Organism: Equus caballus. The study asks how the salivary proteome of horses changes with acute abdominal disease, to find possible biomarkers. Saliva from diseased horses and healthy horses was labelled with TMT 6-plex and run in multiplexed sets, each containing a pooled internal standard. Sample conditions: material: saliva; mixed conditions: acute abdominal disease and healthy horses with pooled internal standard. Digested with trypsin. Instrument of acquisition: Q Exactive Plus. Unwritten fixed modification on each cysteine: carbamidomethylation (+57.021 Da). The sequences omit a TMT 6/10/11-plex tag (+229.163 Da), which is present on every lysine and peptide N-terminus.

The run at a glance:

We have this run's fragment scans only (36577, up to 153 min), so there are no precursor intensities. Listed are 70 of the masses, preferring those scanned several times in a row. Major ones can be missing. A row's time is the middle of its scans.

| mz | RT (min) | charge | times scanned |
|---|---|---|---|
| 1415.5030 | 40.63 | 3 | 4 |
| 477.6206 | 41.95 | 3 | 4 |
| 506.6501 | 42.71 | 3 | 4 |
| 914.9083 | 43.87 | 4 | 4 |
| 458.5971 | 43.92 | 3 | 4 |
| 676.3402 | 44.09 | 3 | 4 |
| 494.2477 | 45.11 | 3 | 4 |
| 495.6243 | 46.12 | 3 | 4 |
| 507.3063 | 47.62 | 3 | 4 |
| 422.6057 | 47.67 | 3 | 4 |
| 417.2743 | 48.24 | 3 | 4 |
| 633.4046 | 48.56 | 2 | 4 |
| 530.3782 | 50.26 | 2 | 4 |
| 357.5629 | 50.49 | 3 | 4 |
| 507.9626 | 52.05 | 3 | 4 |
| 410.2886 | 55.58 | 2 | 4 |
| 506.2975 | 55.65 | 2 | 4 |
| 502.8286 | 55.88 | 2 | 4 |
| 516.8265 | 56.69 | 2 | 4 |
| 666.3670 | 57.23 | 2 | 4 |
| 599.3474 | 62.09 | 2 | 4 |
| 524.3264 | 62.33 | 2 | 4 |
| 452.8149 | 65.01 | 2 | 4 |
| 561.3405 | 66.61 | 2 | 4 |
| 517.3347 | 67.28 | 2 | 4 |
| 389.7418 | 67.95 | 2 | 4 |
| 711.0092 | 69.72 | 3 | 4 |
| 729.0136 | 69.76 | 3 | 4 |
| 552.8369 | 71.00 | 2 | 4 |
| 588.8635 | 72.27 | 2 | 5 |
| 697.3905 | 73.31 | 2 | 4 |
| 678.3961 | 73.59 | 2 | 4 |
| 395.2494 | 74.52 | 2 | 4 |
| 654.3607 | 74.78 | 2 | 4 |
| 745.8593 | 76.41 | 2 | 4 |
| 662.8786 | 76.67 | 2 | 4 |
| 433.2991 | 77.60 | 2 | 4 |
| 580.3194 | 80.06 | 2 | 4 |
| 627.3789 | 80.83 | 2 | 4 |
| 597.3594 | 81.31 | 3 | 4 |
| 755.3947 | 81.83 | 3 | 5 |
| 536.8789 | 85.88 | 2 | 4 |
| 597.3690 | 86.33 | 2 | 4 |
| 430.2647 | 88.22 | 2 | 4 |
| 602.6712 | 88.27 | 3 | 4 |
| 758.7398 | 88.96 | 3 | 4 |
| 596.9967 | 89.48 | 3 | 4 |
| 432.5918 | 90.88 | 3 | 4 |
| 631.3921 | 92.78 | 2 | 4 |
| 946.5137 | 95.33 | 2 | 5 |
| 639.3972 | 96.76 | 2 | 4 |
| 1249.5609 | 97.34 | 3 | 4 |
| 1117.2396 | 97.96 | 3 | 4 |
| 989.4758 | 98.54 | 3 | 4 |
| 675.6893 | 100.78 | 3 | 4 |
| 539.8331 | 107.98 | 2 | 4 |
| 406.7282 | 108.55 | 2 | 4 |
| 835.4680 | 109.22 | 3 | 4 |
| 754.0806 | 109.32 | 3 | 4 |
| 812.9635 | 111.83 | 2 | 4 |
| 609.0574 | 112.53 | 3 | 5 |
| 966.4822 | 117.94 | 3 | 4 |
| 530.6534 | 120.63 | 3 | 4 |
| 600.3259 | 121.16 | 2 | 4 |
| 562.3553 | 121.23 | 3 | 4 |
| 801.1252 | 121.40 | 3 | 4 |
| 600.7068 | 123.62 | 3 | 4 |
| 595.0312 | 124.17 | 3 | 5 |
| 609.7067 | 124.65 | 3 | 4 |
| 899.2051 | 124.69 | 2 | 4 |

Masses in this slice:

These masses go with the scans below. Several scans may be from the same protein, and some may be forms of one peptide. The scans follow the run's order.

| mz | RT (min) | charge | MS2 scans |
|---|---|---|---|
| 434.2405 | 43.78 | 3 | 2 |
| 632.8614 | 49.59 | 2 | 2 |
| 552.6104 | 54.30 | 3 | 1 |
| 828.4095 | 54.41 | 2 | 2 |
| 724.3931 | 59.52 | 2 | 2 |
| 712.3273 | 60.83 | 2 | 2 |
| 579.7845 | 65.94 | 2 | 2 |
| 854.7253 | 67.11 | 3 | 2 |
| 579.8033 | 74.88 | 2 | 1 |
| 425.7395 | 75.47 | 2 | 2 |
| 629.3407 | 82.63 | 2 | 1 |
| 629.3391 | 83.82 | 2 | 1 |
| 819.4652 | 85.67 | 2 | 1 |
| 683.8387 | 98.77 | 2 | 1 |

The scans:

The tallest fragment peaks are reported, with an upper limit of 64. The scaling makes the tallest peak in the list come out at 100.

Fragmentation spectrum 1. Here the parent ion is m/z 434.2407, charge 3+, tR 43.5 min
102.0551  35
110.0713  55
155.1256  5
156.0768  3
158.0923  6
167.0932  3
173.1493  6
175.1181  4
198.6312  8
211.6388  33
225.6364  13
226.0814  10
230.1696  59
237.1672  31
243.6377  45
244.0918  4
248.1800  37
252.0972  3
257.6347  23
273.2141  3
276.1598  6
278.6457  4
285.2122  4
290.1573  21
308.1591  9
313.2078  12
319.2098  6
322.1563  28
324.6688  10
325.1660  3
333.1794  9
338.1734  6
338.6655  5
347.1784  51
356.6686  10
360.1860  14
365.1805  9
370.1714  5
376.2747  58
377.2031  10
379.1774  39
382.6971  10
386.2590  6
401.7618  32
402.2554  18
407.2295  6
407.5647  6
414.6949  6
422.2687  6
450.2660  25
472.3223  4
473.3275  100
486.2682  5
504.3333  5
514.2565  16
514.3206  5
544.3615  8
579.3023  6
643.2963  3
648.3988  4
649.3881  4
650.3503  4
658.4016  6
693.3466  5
Peptide candidates:
- M(+15.99)HENAPK, probability 98%
Protein: Protein S100-A9 (LOC100061663, A0A3Q2H830)
Assignments: imm. E at 102.0551, imm. H at 110.0713, tag ion at 230.1696, y2++ at 237.1672, b2++ at 257.6347, b3++ at 322.1563, b4-H2O++ at 370.1714, y1 at 376.2747, b1 at 377.2031, b4++ at 379.1774, b5++ at 414.6949, b2-CH4SO at 450.2660, y2 at 473.3275, a2 at 486.2682, b2 at 514.2565, y3 at 544.3615, b3-CH4SO at 579.3023, b3 at 643.2963, y4 at 658.4016, b4-CH4SO at 693.3466

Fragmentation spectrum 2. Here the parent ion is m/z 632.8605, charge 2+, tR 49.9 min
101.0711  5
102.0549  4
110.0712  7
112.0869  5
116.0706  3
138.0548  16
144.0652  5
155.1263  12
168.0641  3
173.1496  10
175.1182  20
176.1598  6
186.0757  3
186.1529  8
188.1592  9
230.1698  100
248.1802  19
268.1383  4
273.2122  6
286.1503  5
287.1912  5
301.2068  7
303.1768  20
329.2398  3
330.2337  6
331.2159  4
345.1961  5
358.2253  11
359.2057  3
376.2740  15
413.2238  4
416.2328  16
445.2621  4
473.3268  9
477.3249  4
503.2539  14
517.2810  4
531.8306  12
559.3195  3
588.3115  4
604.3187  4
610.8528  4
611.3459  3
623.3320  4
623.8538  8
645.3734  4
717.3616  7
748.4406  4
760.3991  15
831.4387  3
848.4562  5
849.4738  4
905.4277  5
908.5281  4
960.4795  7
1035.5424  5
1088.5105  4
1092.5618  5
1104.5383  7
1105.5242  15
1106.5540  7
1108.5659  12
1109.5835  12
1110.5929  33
Peptide candidates:
- ESAEAATK, probability 65%
Protein: Guanylate binding protein 1 (GBP1, F7D8W6), if the peptide is right
Assignments: imm. E at 102.0549, tag ion at 230.1698, a1 at 331.2159, b1 at 359.2057, y1 at 376.2740, y2 at 477.3249, b3 at 517.2810, prec-H2O++ at 623.8538, b5 at 717.3616, y5 at 748.4406

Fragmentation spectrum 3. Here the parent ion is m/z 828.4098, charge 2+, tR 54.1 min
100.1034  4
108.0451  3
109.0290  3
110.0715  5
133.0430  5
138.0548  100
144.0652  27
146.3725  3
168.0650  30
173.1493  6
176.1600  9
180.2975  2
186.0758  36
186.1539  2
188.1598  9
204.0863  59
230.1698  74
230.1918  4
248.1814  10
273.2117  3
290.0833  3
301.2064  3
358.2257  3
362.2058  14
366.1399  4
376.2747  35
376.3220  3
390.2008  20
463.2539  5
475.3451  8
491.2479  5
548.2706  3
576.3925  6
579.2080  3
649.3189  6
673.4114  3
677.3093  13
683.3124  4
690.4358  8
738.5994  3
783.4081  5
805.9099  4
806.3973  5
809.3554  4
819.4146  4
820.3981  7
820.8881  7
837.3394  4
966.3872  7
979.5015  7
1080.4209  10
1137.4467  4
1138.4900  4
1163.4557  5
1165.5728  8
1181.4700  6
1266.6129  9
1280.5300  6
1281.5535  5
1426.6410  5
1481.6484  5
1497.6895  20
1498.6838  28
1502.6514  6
Peptide candidates:
- CTGECENTVK, probability 99%
Protein: Submaxillary mucin-like protein (F6V6S5)
Assignments: imm. C(cam) at 133.0430, tag ion at 230.1698, a1 at 362.2058, y1 at 376.2747, b1 at 390.2008, a2 at 463.2539, y2 at 475.3451, b2 at 491.2479, b3 at 548.2706, y3 at 576.3925, a4 at 649.3189, y4-NH3 at 673.4114, b4 at 677.3093, y4 at 690.4358, prec-H2O++ at 819.4146, b5 at 837.3394, b6 at 966.3872, y6 at 979.5015, b7 at 1080.4209, b8-H2O at 1163.4557, y8 at 1165.5728, b8 at 1181.4700, y9 at 1266.6129, b9 at 1280.5300

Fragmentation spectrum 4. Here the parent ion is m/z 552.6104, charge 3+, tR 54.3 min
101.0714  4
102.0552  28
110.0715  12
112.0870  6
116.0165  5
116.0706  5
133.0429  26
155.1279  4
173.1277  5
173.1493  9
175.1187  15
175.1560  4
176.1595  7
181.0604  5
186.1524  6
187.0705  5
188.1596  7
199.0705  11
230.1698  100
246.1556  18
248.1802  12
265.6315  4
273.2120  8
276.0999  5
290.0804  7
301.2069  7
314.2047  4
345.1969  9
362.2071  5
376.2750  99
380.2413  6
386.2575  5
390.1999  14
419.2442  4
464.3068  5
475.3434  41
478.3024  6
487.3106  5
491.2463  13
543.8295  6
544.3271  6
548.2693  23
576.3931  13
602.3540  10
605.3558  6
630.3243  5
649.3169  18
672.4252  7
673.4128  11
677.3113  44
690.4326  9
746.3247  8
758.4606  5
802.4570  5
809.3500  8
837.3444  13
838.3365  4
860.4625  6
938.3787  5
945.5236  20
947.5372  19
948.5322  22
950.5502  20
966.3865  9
The same neutral mass as scan 3, in a different charge state and at about the same time. Recurring here: that scan's b3, b4, b5, b6, y1, y2, y3 and y4.
Peptide candidates:
- CTGECENTVK, probability 99%
Protein: Submaxillary mucin-like protein (F6V6S5)
Assignments: imm. E at 102.0552, imm. C(cam) at 133.0429, tag ion at 230.1698, a1 at 362.2071, y1 at 376.2750, b1 at 390.1999, y2 at 475.3434, b2 at 491.2463, b3 at 548.2693, y3 at 576.3931, a4 at 649.3169, y4-H2O at 672.4252, y4-NH3 at 673.4128, b4 at 677.3113, y4 at 690.4326, y5-NH3 at 802.4570, a5 at 809.3500, b5 at 837.3444, b6 at 966.3865

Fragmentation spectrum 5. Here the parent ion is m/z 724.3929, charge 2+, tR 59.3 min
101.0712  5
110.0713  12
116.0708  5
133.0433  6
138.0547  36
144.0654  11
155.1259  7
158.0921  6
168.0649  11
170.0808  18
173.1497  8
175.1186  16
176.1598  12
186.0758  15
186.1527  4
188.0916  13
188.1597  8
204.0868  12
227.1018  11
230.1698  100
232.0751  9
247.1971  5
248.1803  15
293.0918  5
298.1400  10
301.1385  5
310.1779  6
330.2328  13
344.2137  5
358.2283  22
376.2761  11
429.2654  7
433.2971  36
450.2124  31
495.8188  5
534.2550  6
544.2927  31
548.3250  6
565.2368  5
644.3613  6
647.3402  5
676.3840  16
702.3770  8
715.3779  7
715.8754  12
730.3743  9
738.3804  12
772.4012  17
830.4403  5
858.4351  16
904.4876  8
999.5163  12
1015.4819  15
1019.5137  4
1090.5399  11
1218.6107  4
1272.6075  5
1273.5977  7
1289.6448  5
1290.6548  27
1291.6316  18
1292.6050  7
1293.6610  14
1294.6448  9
Peptide candidates:
- QADLDQDGK, probability 99%
Protein: Calmodulin like 5 (CALML5, A0A9L0RU14)
Assignments: imm. Q at 101.0712, tag ion at 230.1698, a1 at 330.2328, b1 at 358.2283, y1 at 376.2761, b2 at 429.2654, y2 at 433.2971, b3 at 544.2927, y3 at 548.3250, y4 at 676.3840, prec-H2O++ at 715.3779, prec-NH3++ at 715.8754, b5 at 772.4012, y6 at 904.4876, b7 at 1015.4819, y7 at 1019.5137, y8 at 1090.5399

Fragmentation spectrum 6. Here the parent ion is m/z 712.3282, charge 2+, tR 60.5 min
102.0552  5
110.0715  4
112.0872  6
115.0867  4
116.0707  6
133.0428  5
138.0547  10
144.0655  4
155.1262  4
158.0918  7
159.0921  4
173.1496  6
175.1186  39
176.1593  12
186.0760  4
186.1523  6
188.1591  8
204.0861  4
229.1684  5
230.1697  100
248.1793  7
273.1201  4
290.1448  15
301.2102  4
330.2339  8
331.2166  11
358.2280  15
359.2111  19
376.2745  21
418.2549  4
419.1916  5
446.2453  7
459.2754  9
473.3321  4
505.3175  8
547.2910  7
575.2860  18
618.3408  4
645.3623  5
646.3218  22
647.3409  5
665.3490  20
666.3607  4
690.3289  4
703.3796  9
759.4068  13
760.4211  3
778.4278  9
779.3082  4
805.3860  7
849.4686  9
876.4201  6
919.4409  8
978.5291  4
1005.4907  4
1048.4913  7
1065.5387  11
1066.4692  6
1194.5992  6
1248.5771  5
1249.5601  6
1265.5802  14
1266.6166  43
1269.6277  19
Peptide candidates:
- QTWCAEEDR, probability 99%
Protein: Submaxillary mucin-like protein (F6V6S5)
Assignments: imm. E at 102.0552, imm. R-NH3 at 112.0872, imm. C(cam) at 133.0428, y1-NH3 at 158.0918, imm. W at 159.0921, y1 at 175.1186, tag ion at 230.1697, y2-NH3 at 273.1201, y2 at 290.1448, a1 at 330.2339, b1 at 358.2280, y3 at 419.1916, b2 at 459.2754, b3 at 645.3623, y6 at 779.3082, b4 at 805.3860, b5 at 876.4201

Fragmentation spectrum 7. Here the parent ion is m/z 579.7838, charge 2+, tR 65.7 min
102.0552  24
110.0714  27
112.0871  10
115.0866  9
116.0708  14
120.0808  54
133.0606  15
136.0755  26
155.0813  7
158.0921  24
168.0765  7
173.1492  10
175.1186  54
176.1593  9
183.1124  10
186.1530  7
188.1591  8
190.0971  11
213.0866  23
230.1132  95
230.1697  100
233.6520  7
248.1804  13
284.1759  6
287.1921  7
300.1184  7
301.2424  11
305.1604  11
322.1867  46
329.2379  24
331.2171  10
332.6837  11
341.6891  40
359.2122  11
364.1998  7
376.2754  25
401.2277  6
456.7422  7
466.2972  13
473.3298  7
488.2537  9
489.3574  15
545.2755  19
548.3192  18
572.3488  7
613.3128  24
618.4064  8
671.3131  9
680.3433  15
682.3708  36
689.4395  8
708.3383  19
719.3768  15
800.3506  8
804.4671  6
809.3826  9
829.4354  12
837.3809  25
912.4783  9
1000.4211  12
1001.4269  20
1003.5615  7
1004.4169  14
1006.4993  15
Peptide candidates:
- EEGYEFR, probability 99%
Protein: Submaxillary mucin-like protein (F6V6S5)
Assignments: imm. E at 102.0552, imm. R-NH3 at 112.0871, imm. F at 120.0808, imm. Y at 136.0755, y1-NH3 at 158.0921, y1 at 175.1186, tag ion at 230.1697, y2-NH3 at 305.1604, y2 at 322.1867, a1 at 331.2171, b1 at 359.2122, b2 at 488.2537, b3 at 545.2755, y5 at 671.3131, a4 at 680.3433, b4 at 708.3383, y6 at 800.3506, a5 at 809.3826, b5 at 837.3809

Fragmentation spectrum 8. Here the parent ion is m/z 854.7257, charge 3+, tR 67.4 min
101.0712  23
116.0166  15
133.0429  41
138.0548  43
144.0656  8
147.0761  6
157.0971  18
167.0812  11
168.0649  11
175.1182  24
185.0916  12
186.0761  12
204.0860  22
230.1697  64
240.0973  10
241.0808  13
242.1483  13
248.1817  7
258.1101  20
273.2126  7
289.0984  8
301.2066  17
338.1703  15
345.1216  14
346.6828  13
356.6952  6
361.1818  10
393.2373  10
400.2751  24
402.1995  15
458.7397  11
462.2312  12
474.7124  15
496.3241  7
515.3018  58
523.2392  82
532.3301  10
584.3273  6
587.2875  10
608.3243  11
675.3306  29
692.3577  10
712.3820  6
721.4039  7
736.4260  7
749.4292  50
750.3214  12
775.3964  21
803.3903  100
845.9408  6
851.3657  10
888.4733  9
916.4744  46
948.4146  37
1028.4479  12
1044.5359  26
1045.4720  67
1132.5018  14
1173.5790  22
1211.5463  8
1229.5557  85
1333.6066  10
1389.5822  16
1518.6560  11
Peptide candidates:
- AVDCQLQECPSPPTCQTGER, probability 99%
Protein: Submaxillary mucin-like protein (F6V6S5)
Assignments: imm. Q at 101.0712, imm. C(cam) at 133.0429, PS-CO internal at 157.0971, PS-H2O internal at 167.0812, y1 at 175.1182, PS internal at 185.0916, tag ion at 230.1697, QE-H2O internal at 240.0973, QL internal at 242.1483, QE internal at 258.1101, a1 at 273.2126, CQ internal at 289.0984, b1 at 301.2066, CPS internal at 345.1216, y3 at 361.1818, b2 at 400.2751, y4 at 462.2312, y8++ at 474.7124, b3 at 515.3018, y9++ at 523.2392, b4 at 675.3306, y6 at 750.3214, a5 at 775.3964, b5 at 803.3903, y7 at 851.3657, a6 at 888.4733, b6 at 916.4744, y8 at 948.4146, y9-NH3 at 1028.4479, b7 at 1044.5359, y9 at 1045.4720, y10 at 1132.5018, b8 at 1173.5790, y11-H2O at 1211.5463, y11 at 1229.5557, b9 at 1333.6066, y12 at 1389.5822

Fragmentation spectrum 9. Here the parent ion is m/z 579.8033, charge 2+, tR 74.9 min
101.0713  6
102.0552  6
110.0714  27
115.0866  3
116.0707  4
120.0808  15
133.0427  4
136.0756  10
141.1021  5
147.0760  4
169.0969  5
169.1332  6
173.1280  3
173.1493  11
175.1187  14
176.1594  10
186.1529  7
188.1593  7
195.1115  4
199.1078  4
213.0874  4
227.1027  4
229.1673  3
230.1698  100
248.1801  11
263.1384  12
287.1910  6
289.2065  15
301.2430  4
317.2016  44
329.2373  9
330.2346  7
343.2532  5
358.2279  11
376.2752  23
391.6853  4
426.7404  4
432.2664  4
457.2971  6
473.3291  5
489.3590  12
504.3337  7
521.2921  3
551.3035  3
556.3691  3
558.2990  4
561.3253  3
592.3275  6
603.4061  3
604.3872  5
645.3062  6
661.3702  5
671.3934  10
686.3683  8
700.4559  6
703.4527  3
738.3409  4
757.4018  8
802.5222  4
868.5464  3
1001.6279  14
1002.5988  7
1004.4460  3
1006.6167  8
Peptide candidates: unassigned

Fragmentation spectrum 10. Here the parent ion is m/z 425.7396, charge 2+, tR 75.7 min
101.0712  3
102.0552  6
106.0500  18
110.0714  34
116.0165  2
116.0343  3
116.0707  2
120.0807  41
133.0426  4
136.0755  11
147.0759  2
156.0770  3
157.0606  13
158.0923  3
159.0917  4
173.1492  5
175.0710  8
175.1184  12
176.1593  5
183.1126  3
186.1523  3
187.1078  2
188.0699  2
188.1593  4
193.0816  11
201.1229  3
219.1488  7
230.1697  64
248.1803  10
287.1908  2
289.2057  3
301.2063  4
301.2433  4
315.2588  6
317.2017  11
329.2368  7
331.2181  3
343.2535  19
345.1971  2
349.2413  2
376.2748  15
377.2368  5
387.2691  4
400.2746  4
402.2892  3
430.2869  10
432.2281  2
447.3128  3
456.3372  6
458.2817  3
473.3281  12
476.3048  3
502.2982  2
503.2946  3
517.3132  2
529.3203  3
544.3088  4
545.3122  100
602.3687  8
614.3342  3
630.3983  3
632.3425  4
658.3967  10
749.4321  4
Peptide candidates: unidentified

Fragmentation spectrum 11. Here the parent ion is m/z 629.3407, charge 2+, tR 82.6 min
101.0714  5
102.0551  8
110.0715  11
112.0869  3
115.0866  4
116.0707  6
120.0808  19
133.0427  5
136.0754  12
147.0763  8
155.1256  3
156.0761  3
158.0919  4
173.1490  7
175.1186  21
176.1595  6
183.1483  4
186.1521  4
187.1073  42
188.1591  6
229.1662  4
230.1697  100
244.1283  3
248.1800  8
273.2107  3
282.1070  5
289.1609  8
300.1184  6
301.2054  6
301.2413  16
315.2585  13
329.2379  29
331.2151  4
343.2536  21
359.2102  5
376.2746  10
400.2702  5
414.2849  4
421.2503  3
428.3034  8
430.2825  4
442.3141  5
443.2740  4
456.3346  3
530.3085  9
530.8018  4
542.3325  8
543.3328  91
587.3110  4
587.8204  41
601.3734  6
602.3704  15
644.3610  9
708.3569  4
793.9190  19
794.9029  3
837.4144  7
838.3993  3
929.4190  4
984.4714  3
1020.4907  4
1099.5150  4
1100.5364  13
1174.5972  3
Peptide candidates:
- VSYEEFVR, probability 25%
Protein: Calmodulin like 5 (CALML5, A0A9L0RU14), if the peptide is right
Assignments: imm. E at 102.0551, imm. R-NH3 at 112.0869, imm. F at 120.0808, imm. Y at 136.0754, y1-NH3 at 158.0919, y1 at 175.1186, tag ion at 230.1697, a1 at 301.2413, b1 at 329.2379, y3 at 421.2503, b4 at 708.3569, b5 at 837.4144, y7 at 929.4190, b6 at 984.4714

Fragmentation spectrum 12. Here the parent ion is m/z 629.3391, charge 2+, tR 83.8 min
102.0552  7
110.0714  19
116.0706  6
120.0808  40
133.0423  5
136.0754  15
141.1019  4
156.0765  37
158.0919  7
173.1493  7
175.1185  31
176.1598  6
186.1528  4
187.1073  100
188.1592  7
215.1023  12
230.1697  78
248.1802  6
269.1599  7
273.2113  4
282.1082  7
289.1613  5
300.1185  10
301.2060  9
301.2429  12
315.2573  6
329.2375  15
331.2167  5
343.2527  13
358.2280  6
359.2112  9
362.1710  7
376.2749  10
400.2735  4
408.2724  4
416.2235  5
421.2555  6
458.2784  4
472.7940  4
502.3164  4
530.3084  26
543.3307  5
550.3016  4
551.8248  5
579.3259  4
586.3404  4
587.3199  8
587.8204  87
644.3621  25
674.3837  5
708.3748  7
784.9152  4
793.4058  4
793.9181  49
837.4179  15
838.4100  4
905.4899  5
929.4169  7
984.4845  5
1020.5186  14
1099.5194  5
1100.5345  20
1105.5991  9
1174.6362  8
Peptide candidates:
- VSYEEFVR, probability 90%
Protein: Calmodulin like 5 (CALML5, A0A9L0RU14)
Assignments: imm. E at 102.0552, imm. F at 120.0808, imm. Y at 136.0754, y1-NH3 at 158.0919, y1 at 175.1185, tag ion at 230.1697, a1 at 301.2429, b1 at 329.2375, y3 at 421.2555, y4 at 550.3016, b4 at 708.3748, b5 at 837.4179, b6 at 984.4845

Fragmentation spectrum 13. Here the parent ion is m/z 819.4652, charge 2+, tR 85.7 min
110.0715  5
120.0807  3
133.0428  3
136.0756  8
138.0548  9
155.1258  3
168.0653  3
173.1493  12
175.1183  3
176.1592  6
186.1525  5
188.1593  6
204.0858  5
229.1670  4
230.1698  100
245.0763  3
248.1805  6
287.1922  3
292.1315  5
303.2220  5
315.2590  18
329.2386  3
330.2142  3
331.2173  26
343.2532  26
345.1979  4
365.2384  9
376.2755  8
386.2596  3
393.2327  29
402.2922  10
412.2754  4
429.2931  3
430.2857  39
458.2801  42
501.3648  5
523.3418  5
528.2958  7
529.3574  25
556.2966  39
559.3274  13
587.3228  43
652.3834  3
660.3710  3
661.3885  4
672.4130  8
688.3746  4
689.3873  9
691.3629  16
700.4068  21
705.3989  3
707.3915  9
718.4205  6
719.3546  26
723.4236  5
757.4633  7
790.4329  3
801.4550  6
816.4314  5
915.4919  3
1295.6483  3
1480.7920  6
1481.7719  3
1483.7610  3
Peptide candidates:
- LSEEQVAEFK, probability 99%
Protein: Calmodulin like 5 (CALML5, A0A9L0RU14)
Assignments: imm. F at 120.0807, tag ion at 230.1698, a1 at 315.2590, b1 at 343.2532, y1 at 376.2755, a2 at 402.2922, b2-H2O at 412.2754, b2 at 430.2857, y2 at 523.3418, b3 at 559.3274, y3 at 652.3834, a4 at 660.3710, b4 at 688.3746, y4 at 723.4236, b5 at 816.4314, b6 at 915.4919, y9 at 1295.6483

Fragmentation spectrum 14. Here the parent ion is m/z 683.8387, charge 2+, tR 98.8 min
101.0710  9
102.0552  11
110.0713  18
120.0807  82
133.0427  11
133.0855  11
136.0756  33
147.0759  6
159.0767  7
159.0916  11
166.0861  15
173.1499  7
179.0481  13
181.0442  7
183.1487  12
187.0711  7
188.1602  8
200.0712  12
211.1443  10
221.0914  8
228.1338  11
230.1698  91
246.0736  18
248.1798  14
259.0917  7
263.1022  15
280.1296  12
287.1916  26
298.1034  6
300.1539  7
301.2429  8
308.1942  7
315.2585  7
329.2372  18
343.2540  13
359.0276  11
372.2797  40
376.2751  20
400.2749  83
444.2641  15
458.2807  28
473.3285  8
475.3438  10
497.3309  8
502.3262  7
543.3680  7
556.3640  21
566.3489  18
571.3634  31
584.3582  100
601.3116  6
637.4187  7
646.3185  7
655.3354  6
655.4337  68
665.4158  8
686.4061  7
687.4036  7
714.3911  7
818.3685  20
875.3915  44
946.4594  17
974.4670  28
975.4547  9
Peptide candidates:
- VDSDGDGVINF, probability 99%
Protein: Calmodulin like 5 (CALML5, A0A9L0RU14)
Assignments: imm. F at 120.0807, y1 at 166.0861, tag ion at 230.1698, y2-NH3 at 263.1022, y2 at 280.1296, a1 at 301.2429, b1 at 329.2372, b2 at 444.2641, b4 at 646.3185, b6 at 818.3685, b7 at 875.3915, a8 at 946.4594, b8 at 974.4670

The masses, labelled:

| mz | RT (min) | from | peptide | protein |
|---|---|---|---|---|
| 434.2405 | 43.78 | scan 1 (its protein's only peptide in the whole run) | M(+15.99)HENAPK | Protein S100-A9 (A0A3Q2H830) (rests on one peptide) |
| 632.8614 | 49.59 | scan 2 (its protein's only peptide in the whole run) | ESAEAATK (uncertain) | GBP1, if the peptide is right (rests on one peptide) |
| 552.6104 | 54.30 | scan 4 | CTGECENTVK | Submaxillary mucin-like protein (F6V6S5) |
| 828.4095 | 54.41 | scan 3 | CTGECENTVK | Submaxillary mucin-like protein (F6V6S5) |
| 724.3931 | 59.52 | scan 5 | QADLDQDGK | CALML5 |
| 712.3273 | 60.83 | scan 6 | QTWCAEEDR | Submaxillary mucin-like protein (F6V6S5) |
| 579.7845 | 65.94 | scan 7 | EEGYEFR | Submaxillary mucin-like protein (F6V6S5) |
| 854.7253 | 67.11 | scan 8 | AVDCQLQECPSPPTCQTGER | Submaxillary mucin-like protein (F6V6S5) |
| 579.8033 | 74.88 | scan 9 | unlabelled | - |
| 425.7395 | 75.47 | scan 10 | unlabelled | - |
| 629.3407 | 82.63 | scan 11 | VSYEEFVR (only a guess) | CALML5, if the peptide is right |
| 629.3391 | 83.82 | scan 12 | VSYEEFVR | CALML5 |
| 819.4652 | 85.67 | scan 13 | LSEEQVAEFK | CALML5 |
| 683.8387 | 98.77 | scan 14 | VDSDGDGVINF | CALML5 |

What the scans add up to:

- Scans 3, 4, 6, 7 and 8: 4 peptides of Submaxillary mucin-like protein (F6V6S5). These scans cover residues 279-298, 359-367, 405-414 and 429-435 of its 472 residues.
- Scans 5, 12, 13 and 14: 4 peptides of Calmodulin like 5 (CALML5, A0A9L0RU14). These scans cover residues 58-67, 109-119 and 181-197 of its 202 residues. Scan 11 may belong here too.